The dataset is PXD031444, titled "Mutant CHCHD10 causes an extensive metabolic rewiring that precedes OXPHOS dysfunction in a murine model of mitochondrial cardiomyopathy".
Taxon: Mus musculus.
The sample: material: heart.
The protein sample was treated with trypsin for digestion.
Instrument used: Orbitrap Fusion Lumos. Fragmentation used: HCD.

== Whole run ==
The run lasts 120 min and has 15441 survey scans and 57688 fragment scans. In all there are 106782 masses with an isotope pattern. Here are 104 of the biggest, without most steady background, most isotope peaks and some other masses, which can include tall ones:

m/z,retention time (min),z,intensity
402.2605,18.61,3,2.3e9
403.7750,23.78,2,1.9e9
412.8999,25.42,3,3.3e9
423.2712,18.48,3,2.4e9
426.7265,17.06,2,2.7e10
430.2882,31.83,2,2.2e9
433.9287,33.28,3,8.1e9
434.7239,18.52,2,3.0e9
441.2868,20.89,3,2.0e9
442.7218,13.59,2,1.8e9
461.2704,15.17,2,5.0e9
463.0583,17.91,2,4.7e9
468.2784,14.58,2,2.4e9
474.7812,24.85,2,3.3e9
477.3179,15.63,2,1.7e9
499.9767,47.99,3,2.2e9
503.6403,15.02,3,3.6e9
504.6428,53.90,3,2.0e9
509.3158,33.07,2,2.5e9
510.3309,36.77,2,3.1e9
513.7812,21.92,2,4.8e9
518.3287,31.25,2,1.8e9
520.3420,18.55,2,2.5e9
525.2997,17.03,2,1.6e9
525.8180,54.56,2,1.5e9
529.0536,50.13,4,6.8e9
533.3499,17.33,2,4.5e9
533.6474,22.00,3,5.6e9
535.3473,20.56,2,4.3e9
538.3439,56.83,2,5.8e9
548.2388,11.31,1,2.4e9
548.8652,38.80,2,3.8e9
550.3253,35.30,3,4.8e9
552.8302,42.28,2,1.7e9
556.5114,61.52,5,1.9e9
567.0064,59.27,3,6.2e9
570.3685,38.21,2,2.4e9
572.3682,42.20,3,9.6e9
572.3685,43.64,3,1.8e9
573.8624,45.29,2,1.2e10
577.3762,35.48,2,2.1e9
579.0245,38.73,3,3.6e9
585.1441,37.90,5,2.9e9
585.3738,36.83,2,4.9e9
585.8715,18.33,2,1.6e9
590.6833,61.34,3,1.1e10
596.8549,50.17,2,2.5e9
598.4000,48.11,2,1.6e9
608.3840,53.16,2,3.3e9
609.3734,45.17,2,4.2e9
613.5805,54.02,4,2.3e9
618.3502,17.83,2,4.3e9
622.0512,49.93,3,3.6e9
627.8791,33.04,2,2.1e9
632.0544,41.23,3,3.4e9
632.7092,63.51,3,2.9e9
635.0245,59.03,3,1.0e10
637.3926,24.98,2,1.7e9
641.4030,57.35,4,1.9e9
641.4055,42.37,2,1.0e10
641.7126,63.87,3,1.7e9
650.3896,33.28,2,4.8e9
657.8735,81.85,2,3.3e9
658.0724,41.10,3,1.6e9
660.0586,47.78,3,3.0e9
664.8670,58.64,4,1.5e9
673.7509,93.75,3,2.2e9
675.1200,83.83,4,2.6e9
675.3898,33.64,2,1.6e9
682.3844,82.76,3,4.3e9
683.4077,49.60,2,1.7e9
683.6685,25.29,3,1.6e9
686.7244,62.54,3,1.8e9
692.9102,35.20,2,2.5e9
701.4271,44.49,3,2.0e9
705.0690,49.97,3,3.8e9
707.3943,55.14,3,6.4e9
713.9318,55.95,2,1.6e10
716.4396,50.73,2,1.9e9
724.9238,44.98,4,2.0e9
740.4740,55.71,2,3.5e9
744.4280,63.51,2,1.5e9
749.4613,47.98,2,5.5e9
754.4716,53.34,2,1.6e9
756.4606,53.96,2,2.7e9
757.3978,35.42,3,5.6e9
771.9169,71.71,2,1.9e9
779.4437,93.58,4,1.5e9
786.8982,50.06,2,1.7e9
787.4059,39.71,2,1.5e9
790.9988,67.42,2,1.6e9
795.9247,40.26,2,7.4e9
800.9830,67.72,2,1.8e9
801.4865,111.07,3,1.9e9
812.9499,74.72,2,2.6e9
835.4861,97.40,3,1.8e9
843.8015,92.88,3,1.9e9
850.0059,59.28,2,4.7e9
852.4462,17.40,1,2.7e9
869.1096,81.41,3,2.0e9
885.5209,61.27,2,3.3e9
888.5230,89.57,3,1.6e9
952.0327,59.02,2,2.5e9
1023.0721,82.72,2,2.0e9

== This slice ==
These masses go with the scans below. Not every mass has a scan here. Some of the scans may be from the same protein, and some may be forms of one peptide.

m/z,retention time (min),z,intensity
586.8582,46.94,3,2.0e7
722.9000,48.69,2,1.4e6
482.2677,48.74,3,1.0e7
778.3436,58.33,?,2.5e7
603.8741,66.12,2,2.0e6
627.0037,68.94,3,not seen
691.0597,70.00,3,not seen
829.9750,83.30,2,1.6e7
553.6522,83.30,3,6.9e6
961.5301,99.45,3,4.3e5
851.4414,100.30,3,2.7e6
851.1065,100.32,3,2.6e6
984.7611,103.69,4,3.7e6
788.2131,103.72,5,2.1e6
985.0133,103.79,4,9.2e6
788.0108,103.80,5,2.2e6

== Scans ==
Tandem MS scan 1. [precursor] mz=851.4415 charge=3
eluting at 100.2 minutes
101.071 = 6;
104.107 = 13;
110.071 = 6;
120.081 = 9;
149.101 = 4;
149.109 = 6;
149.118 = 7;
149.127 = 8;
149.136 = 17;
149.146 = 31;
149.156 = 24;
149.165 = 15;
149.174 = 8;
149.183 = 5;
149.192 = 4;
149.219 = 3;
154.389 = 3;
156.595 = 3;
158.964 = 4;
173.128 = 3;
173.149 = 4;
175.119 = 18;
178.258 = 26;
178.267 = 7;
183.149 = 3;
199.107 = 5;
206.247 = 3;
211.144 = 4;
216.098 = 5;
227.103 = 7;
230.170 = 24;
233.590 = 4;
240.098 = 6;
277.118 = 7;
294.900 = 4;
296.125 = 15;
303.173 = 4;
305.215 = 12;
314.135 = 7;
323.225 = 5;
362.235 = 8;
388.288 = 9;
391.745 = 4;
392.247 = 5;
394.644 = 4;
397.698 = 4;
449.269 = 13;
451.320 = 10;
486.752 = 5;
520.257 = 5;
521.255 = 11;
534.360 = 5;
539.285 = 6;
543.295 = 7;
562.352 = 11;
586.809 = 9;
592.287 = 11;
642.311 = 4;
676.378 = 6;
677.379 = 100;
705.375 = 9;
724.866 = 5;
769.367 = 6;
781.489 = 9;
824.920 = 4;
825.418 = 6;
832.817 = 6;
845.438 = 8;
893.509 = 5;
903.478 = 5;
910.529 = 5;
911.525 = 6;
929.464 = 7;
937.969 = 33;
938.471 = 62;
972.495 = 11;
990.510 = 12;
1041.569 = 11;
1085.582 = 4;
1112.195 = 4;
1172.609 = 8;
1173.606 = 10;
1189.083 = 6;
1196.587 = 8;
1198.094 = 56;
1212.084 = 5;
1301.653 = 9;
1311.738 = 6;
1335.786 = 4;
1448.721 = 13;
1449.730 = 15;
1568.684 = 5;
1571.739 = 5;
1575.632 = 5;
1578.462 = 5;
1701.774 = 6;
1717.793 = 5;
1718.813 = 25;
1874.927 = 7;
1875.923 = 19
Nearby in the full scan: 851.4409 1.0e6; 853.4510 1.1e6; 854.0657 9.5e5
Assignments:
mz,ion
175.12,y1
781.49,y4
910.53,y5
1041.57,y6
1172.61,y7
586.81,y7++
1301.65,y8
1448.72,y9
724.87,y9++
824.92,y11++
1874.93,y13
937.97,y13++
362.24,b1
449.27,b2
562.35,b3
677.38,b4
903.48,b6
990.51,b7
893.51,y5-NH3
929.46,y13-NH3++
972.50,b7-H2O
1085.58,b8-H2O
534.36,a3
845.44,prec-NH3+++
296.13,internal PES-H2O
314.14,internal PES
120.08,immonium F
305.22,intact tag
825.42,y11++ isotope
911.53,y5 isotope
938.47,y13++ isotope
1173.61,y7 isotope
1449.73,y9 isotope
1875.92,y13 isotope
Peptide call: (+304.21)-GSLDPESIFEMMESSK(+304.21)R as its M+1 isotope - 99%
Protein: Exosome complex exonuclease RRP42 (Exosc7, Q9D0M0)

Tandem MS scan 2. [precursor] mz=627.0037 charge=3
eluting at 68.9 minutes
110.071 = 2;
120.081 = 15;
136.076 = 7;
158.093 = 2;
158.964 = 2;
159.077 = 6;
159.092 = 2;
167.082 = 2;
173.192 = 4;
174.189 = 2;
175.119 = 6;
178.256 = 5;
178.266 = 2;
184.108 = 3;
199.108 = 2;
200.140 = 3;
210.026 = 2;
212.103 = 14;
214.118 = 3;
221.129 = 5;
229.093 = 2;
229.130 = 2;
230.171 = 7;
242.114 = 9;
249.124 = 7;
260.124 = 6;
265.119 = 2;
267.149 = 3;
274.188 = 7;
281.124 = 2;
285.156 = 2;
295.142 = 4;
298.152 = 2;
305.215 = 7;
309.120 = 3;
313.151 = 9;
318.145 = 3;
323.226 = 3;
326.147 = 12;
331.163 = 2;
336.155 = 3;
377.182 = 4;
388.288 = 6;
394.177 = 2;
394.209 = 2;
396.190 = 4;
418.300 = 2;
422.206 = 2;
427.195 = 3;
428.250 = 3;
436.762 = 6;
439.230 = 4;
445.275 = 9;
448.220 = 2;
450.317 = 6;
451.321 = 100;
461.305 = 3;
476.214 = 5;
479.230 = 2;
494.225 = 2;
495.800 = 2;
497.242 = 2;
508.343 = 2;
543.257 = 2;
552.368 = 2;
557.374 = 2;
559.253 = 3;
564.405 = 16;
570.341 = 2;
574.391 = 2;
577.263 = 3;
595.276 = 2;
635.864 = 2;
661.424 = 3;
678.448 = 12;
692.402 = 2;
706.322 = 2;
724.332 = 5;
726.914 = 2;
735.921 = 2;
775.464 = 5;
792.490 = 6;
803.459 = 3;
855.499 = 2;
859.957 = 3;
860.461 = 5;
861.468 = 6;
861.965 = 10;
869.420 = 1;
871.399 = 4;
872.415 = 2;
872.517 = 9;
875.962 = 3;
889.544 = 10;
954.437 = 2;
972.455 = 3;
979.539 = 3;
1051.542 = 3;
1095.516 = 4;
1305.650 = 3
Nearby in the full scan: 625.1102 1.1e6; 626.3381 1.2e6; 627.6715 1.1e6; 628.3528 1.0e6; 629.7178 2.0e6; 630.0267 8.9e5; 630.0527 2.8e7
Assignments:
mz,ion
451.32,y1
564.41,y2
678.45,y3
792.49,y4
889.54,y5
445.28,y5++
495.80,y6++
159.08,b2
260.12,b3
331.16,b4
494.23,b5
595.28,b6
661.42,y3-NH3
775.46,y4-NH3
872.52,y5-NH3
436.76,y5-NH3++
242.11,b3-H2O
313.15,b4-H2O
476.21,b5-H2O
577.26,b6-H2O
724.33,b7-H2O
871.40,b8-H2O
972.46,b9-H2O
184.11,internal PN-CO
199.11,internal TP
212.10,internal PN
221.13,internal TF-CO
229.09,internal NN
249.12,internal TF
265.12,internal YT
318.15,internal TAY-H2O
326.15,internal PNN
336.16,internal TAY
396.19,internal TFF
427.20,internal TPNN
439.23,internal PNNI
497.24,internal TFFT
559.25,internal YTFF
120.08,immonium F
136.08,immonium Y
305.22,intact tag
Peptide call: TGTAYTFFTPNNIK(+304.21) - 99%
Protein: Probable ATP-dependent RNA helicase DDX5 (Ddx5, Q61656)

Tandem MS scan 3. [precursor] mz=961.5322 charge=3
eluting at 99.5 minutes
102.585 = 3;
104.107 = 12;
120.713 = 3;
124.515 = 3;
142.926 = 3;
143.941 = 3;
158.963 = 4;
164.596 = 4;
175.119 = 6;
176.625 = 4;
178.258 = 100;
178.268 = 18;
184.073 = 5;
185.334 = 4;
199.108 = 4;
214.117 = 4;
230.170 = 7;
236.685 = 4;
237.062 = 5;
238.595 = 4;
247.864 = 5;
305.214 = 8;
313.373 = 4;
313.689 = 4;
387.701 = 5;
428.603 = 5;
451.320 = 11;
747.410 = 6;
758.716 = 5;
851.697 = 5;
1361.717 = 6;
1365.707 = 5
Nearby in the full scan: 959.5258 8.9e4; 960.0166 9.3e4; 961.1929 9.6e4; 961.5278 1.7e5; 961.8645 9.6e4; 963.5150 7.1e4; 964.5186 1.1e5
Assignments: nothing assigned
Peptide call: no peptide assigned

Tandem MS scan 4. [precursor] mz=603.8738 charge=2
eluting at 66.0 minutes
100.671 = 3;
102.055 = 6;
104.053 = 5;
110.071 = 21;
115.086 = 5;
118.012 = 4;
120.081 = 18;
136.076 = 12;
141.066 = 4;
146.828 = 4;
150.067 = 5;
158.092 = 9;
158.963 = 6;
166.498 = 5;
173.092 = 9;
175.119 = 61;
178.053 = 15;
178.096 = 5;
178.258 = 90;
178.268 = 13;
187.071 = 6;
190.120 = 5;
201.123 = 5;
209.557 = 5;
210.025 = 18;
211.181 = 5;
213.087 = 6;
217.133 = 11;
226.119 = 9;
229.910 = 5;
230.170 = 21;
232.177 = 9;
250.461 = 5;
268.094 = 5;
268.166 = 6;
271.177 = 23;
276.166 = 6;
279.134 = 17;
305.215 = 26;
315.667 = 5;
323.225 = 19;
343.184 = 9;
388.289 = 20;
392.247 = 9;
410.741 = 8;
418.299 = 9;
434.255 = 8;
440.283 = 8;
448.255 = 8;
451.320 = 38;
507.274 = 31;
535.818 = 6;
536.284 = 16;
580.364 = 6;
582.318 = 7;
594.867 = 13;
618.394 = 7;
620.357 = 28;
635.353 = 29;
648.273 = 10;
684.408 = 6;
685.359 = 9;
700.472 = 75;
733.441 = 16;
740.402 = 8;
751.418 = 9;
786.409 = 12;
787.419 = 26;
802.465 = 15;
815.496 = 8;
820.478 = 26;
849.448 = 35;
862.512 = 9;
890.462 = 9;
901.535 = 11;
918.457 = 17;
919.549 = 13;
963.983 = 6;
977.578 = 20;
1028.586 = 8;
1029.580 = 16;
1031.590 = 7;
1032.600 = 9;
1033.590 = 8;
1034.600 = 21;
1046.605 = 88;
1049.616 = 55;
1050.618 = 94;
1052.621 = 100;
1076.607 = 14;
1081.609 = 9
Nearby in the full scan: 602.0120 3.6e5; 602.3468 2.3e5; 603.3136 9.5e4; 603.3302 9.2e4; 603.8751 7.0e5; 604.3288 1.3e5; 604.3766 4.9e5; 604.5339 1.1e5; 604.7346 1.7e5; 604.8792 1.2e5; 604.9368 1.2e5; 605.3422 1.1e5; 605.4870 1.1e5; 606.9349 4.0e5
Assignments:
mz,ion
175.12,y1
700.47,y6
815.50,y7
392.25,b1
507.27,b2
620.36,b3
733.44,b4
820.48,b5
919.55,b6
158.09,y1-NH3
271.18,y2-NH3
802.47,b5-H2O
901.54,b6-H2O
594.87,prec-H2O++
305.22,intact tag
Peptide call: (+304.21)-SDLISVLR - 99%
Protein: Probable ATP-dependent RNA helicase DDX5 (Ddx5, Q61656) (or a close relative)

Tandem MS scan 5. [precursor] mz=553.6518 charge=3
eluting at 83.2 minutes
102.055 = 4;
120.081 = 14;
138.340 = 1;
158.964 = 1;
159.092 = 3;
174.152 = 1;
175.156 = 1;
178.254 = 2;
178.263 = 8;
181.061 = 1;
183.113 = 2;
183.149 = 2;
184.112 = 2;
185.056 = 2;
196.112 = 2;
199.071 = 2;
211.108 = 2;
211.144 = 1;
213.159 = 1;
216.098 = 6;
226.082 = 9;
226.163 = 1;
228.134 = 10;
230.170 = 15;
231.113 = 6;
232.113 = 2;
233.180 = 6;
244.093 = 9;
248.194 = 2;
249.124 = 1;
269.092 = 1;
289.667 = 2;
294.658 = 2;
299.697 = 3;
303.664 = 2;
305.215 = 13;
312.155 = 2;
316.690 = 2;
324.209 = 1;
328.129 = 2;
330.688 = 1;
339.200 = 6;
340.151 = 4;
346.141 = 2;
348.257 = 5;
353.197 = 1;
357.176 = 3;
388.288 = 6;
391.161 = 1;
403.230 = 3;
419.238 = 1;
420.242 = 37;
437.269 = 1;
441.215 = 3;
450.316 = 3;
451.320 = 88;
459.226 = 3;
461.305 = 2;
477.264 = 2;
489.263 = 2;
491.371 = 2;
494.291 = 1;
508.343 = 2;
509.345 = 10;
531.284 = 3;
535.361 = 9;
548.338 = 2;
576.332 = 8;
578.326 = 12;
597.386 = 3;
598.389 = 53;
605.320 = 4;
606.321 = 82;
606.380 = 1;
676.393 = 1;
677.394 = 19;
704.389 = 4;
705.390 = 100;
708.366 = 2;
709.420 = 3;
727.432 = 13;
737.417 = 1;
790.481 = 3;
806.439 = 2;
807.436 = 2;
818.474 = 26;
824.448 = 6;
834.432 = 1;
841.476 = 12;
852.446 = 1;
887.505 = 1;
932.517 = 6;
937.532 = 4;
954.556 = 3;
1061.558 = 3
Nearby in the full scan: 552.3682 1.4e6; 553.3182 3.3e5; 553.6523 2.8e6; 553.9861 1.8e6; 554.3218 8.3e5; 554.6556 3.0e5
Assignments:
mz,ion
451.32,y1
226.16,y1++
598.39,y2
299.70,y2++
727.43,y3
841.48,y4
954.56,y5
420.24,b1
606.32,b2
705.39,b3
818.47,b4
932.52,b5
1061.56,b6
709.42,y3-H2O
824.45,y4-NH3
937.53,y5-NH3
578.33,a2
677.39,a3
790.48,a4
213.16,internal VL
216.10,internal NE-CO
226.08,internal NE-H2O
228.13,internal LN
244.09,internal NE
357.18,internal LNE
391.16,internal NEF
102.06,immonium E
120.08,immonium F
159.09,immonium W
305.22,intact tag
Peptide call: (+304.21)-DWVLNEFK(+304.21) - 99%
Protein: Probable ATP-dependent RNA helicase DDX5 (Ddx5, Q61656)

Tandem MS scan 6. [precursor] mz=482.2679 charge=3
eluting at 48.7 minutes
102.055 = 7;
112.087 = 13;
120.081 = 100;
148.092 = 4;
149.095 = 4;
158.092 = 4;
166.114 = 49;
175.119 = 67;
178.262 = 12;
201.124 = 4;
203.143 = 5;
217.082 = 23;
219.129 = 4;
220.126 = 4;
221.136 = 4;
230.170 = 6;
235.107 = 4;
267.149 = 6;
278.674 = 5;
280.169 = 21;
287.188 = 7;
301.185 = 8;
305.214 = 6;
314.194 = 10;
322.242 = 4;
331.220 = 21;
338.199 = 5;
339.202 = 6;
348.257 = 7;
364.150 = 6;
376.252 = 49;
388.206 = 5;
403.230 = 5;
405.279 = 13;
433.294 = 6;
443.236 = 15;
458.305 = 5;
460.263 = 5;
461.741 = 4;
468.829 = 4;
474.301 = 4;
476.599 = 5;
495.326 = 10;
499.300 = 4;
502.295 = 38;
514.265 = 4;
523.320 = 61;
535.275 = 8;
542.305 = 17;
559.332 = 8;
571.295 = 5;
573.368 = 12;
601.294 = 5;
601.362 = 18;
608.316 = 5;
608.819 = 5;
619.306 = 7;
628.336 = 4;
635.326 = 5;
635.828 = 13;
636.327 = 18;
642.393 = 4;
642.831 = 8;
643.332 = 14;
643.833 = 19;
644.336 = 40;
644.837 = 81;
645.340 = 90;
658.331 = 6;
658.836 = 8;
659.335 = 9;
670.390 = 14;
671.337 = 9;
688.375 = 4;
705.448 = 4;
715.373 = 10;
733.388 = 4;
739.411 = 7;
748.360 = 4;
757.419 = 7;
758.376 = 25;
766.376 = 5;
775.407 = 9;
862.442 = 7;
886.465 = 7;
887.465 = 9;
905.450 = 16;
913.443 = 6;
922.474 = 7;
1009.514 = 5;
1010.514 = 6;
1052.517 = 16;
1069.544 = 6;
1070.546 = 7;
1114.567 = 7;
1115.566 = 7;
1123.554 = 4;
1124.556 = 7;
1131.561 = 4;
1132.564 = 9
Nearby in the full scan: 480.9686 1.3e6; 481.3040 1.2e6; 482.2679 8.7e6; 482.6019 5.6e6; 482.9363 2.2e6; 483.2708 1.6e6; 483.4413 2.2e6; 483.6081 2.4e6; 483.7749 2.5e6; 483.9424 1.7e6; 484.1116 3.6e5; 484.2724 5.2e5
Assignments:
mz,ion
175.12,y1
331.22,y2
166.11,y2++
460.26,y3
559.33,y4
280.17,y4++
688.38,y5
775.41,y6
388.21,y6++
922.47,y7
461.74,y7++
1069.54,y8
535.28,y8++
376.25,b1
523.32,b2
670.39,b3
757.42,b4
886.47,b5
1114.57,b7
158.09,y1-NH3
314.19,y2-NH3
443.24,y3-NH3
542.31,y4-NH3
758.38,y6-NH3
905.45,y7-NH3
1052.52,y8-NH3
739.41,b4-H2O
348.26,a1
495.33,a2
642.39,a3
217.08,internal SE
235.11,internal FS
364.15,internal FSE
514.27,internal EVER
102.06,immonium E
112.09,immonium R-NH3
120.08,immonium F
305.21,intact tag
1070.55,y8 isotope
1115.57,b7 isotope
Peptide call: (+304.21)-AFFSEVERR - 99%
Protein: Proliferation-associated protein 2G4 (Pa2g4, P50580)

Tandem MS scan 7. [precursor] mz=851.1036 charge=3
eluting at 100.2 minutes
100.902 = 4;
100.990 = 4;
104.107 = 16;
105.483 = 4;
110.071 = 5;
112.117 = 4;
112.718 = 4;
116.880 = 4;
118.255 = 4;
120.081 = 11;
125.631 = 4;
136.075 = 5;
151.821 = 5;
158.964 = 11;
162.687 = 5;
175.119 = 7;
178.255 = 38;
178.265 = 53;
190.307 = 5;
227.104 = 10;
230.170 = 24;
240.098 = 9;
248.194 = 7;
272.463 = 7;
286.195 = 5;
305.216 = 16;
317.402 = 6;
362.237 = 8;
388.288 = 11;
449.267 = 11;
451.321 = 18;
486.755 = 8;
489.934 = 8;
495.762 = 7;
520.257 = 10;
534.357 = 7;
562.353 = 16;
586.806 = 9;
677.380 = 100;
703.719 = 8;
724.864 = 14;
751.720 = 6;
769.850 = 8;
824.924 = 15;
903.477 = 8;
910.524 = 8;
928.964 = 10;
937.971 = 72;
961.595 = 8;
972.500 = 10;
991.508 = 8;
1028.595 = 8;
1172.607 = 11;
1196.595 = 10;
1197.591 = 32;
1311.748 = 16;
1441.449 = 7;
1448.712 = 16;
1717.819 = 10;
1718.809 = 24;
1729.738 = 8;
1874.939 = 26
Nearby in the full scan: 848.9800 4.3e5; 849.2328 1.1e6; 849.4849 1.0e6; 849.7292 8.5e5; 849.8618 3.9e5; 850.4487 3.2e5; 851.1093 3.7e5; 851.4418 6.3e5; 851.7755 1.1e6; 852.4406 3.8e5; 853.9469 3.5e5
Assignments:
mz,ion
175.12,y1
910.52,y5
1172.61,y7
586.81,y7++
1448.71,y9
724.86,y9++
824.92,y11++
1874.94,y13
937.97,y13++
362.24,b1
449.27,b2
562.35,b3
677.38,b4
903.48,b6
928.96,y13-H2O++
972.50,b7-H2O
534.36,a3
227.10,internal PE
120.08,immonium F
305.22,intact tag
Peptide call: (+304.21)-GSLDPESIFEMMESSK(+304.21)R - 99%
Protein: Exosome complex exonuclease RRP42 (Exosc7, Q9D0M0)

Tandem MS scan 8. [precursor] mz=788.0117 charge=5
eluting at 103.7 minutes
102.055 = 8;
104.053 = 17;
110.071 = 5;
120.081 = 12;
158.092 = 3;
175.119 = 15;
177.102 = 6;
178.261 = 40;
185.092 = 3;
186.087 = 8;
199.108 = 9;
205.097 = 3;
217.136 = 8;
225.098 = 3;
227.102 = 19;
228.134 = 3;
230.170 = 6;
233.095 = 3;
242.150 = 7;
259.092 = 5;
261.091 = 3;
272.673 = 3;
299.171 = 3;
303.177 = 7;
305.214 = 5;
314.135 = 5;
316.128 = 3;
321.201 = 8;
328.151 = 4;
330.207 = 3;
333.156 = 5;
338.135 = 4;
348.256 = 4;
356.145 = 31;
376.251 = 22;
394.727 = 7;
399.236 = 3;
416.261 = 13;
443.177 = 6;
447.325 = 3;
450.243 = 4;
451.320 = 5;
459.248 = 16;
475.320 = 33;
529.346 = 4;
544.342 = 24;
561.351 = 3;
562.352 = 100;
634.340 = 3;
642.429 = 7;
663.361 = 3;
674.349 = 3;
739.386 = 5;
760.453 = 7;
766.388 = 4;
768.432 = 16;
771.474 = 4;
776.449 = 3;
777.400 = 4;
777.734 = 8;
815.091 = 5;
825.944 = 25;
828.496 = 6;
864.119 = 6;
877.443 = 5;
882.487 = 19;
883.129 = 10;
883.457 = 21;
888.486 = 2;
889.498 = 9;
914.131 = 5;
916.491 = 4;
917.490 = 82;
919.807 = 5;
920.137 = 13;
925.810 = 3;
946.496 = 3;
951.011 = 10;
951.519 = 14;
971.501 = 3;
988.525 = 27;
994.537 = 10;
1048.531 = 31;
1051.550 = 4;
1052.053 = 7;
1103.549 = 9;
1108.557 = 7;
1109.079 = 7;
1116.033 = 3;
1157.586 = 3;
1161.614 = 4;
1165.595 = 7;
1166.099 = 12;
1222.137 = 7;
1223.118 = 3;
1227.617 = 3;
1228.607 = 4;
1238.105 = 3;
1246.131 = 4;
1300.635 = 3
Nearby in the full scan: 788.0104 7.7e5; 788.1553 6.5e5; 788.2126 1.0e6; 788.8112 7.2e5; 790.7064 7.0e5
Assignments:
mz,ion
175.12,y1
303.18,y2
416.26,y3
529.35,y4
642.43,y5
771.47,y6
828.50,y7
988.53,y8
1103.55,y9
768.43,y10++
825.94,y11++
882.49,y12++
951.01,y13++
634.34,y13+++
994.54,y14++
663.36,y14+++
1051.55,y15++
739.39,y16+++
1165.60,y17++
777.40,y17+++
1222.14,y18++
815.09,y18+++
864.12,y19+++
883.13,y20+++
925.81,y21+++
376.25,b1
475.32,b2
562.35,b3
917.49,b6
1048.53,b7
1161.61,b8
158.09,y1-NH3
399.24,y3-NH3
971.50,y8-NH3
544.34,b3-H2O
348.26,a1
447.33,a2
889.50,a6
177.10,internal GF-CO
185.09,internal SP
186.09,internal QG
199.11,internal PE-CO
205.10,internal GF
225.10,internal SH
227.10,internal PE
228.13,internal LN
233.10,internal EM-CO
242.15,internal LQ
259.09,internal EE
261.09,internal EM
299.17,internal LQG
314.14,internal SPE
316.13,internal NNS
333.16,internal QGF
338.14,internal PEE-H2O
356.15,internal PEE
443.18,internal SPEE
776.45,internal LDK(+304.21)D
102.06,immonium E
104.05,immonium M
110.07,immonium H
120.08,immonium F
305.21,intact tag
777.73,y17+++ isotope
883.46,y20+++ isotope
951.52,y13++ isotope
1052.05,y15++ isotope
1166.10,y17++ isotope
Peptide call: (+304.21)-AVSPEEMLQGFLNNNSHLDK(+304.21)DC(+57.02)GELILQR - 99%
Protein: Serine hydrolase-like protein (Serhl, Q9EPB5)

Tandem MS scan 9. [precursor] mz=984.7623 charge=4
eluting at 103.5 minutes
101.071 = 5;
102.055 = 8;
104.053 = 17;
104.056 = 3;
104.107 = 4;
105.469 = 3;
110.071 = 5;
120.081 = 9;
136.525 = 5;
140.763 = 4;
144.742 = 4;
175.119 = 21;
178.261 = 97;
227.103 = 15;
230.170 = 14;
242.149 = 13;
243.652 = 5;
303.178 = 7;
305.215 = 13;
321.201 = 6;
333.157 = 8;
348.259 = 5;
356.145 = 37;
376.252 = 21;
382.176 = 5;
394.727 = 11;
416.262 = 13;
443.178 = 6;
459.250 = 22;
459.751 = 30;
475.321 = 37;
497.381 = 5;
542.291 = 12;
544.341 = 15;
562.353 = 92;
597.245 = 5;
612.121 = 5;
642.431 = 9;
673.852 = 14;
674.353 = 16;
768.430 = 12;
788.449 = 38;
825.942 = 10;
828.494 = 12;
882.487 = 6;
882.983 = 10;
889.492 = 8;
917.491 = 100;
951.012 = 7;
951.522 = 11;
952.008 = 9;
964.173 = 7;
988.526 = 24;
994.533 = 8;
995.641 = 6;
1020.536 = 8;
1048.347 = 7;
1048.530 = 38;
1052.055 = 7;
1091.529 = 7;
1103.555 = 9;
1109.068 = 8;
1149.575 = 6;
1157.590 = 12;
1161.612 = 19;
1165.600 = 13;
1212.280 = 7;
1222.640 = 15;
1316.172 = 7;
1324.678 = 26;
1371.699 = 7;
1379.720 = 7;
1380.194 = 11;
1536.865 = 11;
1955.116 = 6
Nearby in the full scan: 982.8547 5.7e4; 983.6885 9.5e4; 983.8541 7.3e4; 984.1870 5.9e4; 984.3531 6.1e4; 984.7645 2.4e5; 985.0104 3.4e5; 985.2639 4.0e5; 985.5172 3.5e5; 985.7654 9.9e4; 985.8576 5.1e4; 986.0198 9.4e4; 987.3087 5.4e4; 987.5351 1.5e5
Same neutral mass as scan 8, at another charge and at about the same time. The peaks in common include that scan's y8, y9, y10++, y11++, y12++, y13++, y14++ and y17++.
Assignments:
mz,ion
175.12,y1
303.18,y2
416.26,y3
642.43,y5
828.49,y7
988.53,y8
1103.56,y9
768.43,y10++
825.94,y11++
882.49,y12++
951.01,y13++
994.53,y14++
1165.60,y17++
376.25,b1
475.32,b2
562.35,b3
788.45,b5
917.49,b6
1048.53,b7
1161.61,b8
544.34,b3-H2O
348.26,a1
889.49,a6
1020.54,a7
227.10,internal PE
242.15,internal LQ
333.16,internal QGF
356.15,internal PEE
443.18,internal SPEE
101.07,immonium Q
102.06,immonium E
104.05,immonium M
110.07,immonium H
120.08,immonium F
305.22,intact tag
882.98,y12++ isotope
951.52,y13++ isotope
Peptide call: (+304.21)-AVSPEEMLQGFLNNNSHLDK(+304.21)DC(+57.02)GELILQR - 99%
Protein: Serine hydrolase-like protein (Serhl, Q9EPB5)

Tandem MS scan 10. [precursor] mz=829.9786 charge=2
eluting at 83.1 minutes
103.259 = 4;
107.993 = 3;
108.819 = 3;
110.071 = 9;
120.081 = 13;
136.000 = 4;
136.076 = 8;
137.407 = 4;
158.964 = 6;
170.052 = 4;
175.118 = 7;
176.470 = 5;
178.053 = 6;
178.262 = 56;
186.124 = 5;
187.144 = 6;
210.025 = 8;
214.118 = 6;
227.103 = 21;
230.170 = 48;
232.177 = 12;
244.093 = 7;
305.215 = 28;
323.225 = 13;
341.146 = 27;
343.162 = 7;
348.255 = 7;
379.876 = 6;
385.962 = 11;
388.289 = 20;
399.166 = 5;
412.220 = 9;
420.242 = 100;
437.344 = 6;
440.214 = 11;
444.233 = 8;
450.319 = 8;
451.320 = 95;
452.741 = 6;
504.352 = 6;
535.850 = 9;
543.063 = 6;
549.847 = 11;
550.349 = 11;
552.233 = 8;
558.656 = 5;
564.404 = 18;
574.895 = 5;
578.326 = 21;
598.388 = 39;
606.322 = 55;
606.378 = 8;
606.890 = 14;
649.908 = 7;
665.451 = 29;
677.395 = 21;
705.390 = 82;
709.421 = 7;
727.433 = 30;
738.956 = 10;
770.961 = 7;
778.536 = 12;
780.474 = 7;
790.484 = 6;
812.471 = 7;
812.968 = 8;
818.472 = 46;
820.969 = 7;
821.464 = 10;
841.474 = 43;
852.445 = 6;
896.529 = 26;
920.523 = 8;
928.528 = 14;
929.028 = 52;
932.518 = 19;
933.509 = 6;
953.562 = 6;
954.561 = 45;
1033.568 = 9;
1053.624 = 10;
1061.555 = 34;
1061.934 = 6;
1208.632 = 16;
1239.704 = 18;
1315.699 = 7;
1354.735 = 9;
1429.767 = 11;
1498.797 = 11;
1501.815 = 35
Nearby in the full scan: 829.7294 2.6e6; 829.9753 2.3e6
The same neutral mass as scan 5, at another charge and at about the same time. The peaks in common include scan 5's b4, b5, b6, y1, y2, y3, y4 and y5.
Assignments:
mz,ion
451.32,y1
598.39,y2
727.43,y3
841.47,y4
954.56,y5
1053.62,y6
1239.70,y7
420.24,b1
606.32,b2
705.39,b3
818.47,b4
932.52,b5
1061.56,b6
1208.63,b7
709.42,y3-H2O
578.33,a2
677.40,a3
790.48,a4
1033.57,a6
820.97,prec-H2O++
821.46,prec-NH3++
244.09,internal NE
120.08,immonium F
305.22,intact tag
Peptide call: (+304.21)-DWVLNEFK(+304.21) - 99%
Protein: Probable ATP-dependent RNA helicase DDX5 (Ddx5, Q61656)

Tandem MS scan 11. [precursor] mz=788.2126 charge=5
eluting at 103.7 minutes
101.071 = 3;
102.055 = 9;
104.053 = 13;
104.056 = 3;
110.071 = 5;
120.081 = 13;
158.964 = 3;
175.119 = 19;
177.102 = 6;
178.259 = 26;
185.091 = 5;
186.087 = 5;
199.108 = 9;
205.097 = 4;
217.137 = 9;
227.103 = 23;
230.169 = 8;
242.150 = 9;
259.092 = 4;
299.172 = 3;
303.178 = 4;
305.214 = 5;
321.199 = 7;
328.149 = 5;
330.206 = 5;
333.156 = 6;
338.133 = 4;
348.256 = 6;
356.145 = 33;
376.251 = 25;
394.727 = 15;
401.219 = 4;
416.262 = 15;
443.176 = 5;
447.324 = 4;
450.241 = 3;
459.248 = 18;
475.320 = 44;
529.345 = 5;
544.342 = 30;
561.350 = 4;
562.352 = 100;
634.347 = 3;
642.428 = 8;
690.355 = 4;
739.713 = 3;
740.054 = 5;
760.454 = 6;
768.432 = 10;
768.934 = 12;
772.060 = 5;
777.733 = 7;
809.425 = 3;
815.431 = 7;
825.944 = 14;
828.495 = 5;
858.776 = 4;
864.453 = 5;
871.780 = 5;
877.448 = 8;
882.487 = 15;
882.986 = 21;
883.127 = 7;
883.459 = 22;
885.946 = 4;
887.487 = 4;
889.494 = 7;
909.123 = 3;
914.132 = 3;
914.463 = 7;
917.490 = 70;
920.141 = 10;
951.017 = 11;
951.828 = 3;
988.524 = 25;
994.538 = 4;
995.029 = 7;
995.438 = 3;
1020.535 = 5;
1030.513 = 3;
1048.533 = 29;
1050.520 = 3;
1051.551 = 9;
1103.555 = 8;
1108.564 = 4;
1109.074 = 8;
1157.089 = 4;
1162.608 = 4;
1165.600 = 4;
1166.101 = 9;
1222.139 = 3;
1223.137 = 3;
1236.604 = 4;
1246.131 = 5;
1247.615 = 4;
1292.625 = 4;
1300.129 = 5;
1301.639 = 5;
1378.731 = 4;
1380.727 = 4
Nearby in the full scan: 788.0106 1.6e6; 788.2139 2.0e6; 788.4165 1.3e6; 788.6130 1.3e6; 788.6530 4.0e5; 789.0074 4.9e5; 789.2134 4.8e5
Assignments:
mz,ion
175.12,y1
303.18,y2
416.26,y3
529.35,y4
642.43,y5
828.50,y7
988.52,y8
1103.56,y9
768.43,y10++
825.94,y11++
882.49,y12++
951.02,y13++
634.35,y13+++
994.54,y14++
1051.55,y15++
1165.60,y17++
1222.14,y18++
883.13,y20+++
376.25,b1
475.32,b2
562.35,b3
917.49,b6
1048.53,b7
1157.09,y17-NH3++
544.34,b3-H2O
1030.51,b7-H2O
348.26,a1
447.32,a2
889.49,a6
1020.54,a7
177.10,internal GF-CO
185.09,internal SP
186.09,internal QG
199.11,internal PE-CO
205.10,internal GF
227.10,internal PE
242.15,internal LQ
259.09,internal EE
299.17,internal LQG
333.16,internal QGF
338.13,internal PEE-H2O
356.15,internal PEE
443.18,internal SPEE
101.07,immonium Q
102.06,immonium E
104.05,immonium M
110.07,immonium H
120.08,immonium F
305.21,intact tag
768.93,y10++ isotope
882.99,y12++ isotope
883.46,y20+++ isotope
1166.10,y17++ isotope
Peptide call: (+304.21)-AVSPEEMLQGFLNNNSHLDK(+304.21)DC(+57.02)GELILQR as its M+1 isotope - 98%
Protein: Serine hydrolase-like protein (Serhl, Q9EPB5)

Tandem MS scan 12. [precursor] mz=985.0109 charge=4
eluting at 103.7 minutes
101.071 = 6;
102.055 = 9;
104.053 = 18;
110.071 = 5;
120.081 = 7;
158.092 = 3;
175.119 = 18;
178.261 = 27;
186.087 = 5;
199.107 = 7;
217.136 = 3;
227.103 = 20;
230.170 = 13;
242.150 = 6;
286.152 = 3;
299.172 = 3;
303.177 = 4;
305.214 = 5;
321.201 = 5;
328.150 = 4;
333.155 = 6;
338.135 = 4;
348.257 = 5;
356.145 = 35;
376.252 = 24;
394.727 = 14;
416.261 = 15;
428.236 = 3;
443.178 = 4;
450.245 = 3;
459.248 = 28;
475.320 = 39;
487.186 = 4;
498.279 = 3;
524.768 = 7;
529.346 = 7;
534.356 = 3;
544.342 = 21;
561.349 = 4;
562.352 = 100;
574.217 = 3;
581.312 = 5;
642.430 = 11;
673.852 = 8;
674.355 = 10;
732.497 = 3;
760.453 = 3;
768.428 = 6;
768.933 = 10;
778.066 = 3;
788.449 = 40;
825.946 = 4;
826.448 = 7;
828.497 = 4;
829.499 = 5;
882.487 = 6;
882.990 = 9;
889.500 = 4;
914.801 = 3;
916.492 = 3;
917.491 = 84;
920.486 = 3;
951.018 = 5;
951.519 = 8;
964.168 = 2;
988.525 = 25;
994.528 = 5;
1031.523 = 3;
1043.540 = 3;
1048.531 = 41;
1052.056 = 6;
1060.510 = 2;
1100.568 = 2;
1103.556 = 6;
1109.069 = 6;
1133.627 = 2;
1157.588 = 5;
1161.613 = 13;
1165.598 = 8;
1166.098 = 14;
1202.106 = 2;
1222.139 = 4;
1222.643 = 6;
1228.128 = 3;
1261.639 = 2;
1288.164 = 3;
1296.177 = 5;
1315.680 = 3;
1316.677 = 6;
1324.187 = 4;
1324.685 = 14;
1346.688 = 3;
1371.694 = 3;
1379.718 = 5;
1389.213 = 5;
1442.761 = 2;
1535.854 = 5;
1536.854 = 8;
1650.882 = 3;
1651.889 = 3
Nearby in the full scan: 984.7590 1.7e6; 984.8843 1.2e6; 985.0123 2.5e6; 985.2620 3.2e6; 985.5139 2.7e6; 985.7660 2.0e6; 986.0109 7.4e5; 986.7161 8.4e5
Relative to scan 8, the neutral mass is about 0.99 Da heavier. Shared peaks include that scan's y7, y8, y9, y10++, y11++, y12++, y13++ and y14++. Moved by the same mass, divided by the ion's charge: scan 8's y15++ to 1052.06, y17++ to 1166.10, y18++ to 1222.64.
Assignments:
mz,ion
175.12,y1
303.18,y2
416.26,y3
529.35,y4
642.43,y5
828.50,y7
988.53,y8
1103.56,y9
1535.85,y10
768.43,y10++
1650.88,y11
825.95,y11++
882.49,y12++
951.02,y13++
994.53,y14++
1052.06,y15++
1109.07,y16++
1166.10,y17++
1222.64,y18++
1296.18,y19++
1324.69,y20++
376.25,b1
475.32,b2
562.35,b3
788.45,b5
917.49,b6
1048.53,b7
1161.61,b8
1346.69,b10
158.09,y1-NH3
286.15,y2-NH3
1043.54,y15-NH3++
1315.68,y20-H2O++
544.34,b3-H2O
348.26,a1
534.36,a3
760.45,a5
889.50,a6
1133.63,a8
186.09,internal QG
199.11,internal PE-CO
227.10,internal PE
242.15,internal LQ
299.17,internal LQG
333.16,internal QGF
338.14,internal PEE-H2O
356.15,internal PEE
443.18,internal SPEE
487.19,internal PEEM
101.07,immonium Q
102.06,immonium E
104.05,immonium M
110.07,immonium H
120.08,immonium F
305.21,intact tag
768.93,y10++ isotope
826.45,y11++ isotope
882.99,y12++ isotope
951.52,y13++ isotope
1536.85,y10 isotope
1651.89,y11 isotope
Peptide call: (+304.21)-AVSPEEMLQGFLNNN(+0.98)SHLDK(+304.21)DC(+57.02)GELILQR - 75%; alternatively (+304.21)-AVSPEEMLQGFLNN(+0.98)NSHLDK(+304.21)DC(+57.02)GELILQR - 15%; alternatively (+304.21)-AVSPEEMLQGFLNNNSHLDK(+304.21)DC(+57.02)GELILQR as its M+1 isotope - 10%
Protein: Serine hydrolase-like protein (Serhl, Q9EPB5)

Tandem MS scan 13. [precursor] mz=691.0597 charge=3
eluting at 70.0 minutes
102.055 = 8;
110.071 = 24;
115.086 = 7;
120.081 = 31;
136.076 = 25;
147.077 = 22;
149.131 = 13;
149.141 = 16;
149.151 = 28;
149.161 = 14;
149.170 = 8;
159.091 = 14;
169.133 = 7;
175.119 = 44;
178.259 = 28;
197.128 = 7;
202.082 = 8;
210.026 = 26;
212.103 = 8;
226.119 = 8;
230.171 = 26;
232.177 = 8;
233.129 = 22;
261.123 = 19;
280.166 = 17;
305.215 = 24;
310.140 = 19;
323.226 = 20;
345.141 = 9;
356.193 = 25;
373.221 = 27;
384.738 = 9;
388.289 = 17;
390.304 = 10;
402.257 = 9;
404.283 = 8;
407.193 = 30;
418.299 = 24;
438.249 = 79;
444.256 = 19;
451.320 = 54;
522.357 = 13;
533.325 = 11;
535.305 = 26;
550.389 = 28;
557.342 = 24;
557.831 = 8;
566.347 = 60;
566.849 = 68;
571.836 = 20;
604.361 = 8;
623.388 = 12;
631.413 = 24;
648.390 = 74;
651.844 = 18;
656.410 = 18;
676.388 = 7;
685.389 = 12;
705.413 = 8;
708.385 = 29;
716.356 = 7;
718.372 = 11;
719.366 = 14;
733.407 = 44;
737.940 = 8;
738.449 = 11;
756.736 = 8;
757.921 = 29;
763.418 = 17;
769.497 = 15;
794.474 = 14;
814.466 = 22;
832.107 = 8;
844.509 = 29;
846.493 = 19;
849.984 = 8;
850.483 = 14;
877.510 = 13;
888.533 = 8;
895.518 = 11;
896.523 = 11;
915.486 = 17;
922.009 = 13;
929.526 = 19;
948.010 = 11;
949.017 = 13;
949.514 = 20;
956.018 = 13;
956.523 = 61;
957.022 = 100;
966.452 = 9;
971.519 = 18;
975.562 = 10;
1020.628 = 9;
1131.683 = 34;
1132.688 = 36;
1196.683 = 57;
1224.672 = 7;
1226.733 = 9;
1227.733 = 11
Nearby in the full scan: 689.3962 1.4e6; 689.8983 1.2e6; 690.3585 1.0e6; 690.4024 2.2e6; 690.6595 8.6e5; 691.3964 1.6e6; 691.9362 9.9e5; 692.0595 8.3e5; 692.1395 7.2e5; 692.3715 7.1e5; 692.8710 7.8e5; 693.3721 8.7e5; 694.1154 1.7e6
Assignments:
mz,ion
175.12,y1
373.22,y3
444.26,y4
557.34,y5
656.41,y6
769.50,y7
929.53,y8
1196.68,y11
418.30,b1
438.25,b5++
651.84,b9++
708.39,b10++
757.92,b11++
814.47,b12++
849.98,b13++
356.19,y3-NH3
915.49,b6-NH3
390.30,a1
685.39,prec-NH3+++
102.06,immonium E
305.22,intact tag
850.48,b13++ isotope
Peptide call: (+304.21)-LERGDGPIC(+57.02)LVLAPTR - 99%
Protein: Probable ATP-dependent RNA helicase DDX5 (Ddx5, Q61656) (or a close relative)

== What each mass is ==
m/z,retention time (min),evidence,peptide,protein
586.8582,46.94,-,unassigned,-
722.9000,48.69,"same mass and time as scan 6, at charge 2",(+304.21)-AFFSEVERR,Pa2g4
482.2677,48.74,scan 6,(+304.21)-AFFSEVERR,Pa2g4
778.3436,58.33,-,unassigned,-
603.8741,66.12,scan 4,(+304.21)-SDLISVLR,Ddx5 (or a close relative)
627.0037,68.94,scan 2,TGTAYTFFTPNNIK(+304.21),Ddx5
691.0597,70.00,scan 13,(+304.21)-LERGDGPIC(+57.02)LVLAPTR,Ddx5 (or a close relative)
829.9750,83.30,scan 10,(+304.21)-DWVLNEFK(+304.21),Ddx5
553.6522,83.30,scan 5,(+304.21)-DWVLNEFK(+304.21),Ddx5
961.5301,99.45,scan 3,unassigned,-
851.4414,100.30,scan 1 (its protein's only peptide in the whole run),(+304.21)-GSLDPESIFEMMESSK(+304.21)R as its M+1 isotope,Exosc7 (rests on one peptide)
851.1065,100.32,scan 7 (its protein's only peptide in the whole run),(+304.21)-GSLDPESIFEMMESSK(+304.21)R,Exosc7 (rests on one peptide)
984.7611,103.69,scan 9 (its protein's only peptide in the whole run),(+304.21)-AVSPEEMLQGFLNNNSHLDK(+304.21)DC(+57.02)GELILQR,Serhl (rests on one peptide)
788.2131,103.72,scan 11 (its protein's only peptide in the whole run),(+304.21)-AVSPEEMLQGFLNNNSHLDK(+304.21)DC(+57.02)GELILQR as its M+1 isotope,Serhl (rests on one peptide)
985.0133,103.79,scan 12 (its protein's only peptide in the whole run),(+304.21)-AVSPEEMLQGFLNNN(+0.98)SHLDK(+304.21)DC(+57.02)GELILQR (modification uncertain),Serhl (rests on one peptide)
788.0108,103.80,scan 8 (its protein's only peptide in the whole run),(+304.21)-AVSPEEMLQGFLNNNSHLDK(+304.21)DC(+57.02)GELILQR,Serhl (rests on one peptide)

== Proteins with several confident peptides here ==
- Scans 2, 4, 5, 10 and 13: 4 peptides of Probable ATP-dependent RNA helicase DDX5 (Ddx5, Q61656). These scans cover residues 162-177, 381-388, 438-451 and 454-461 of its 614 residues. 2 of the peptides could also come from a close relative.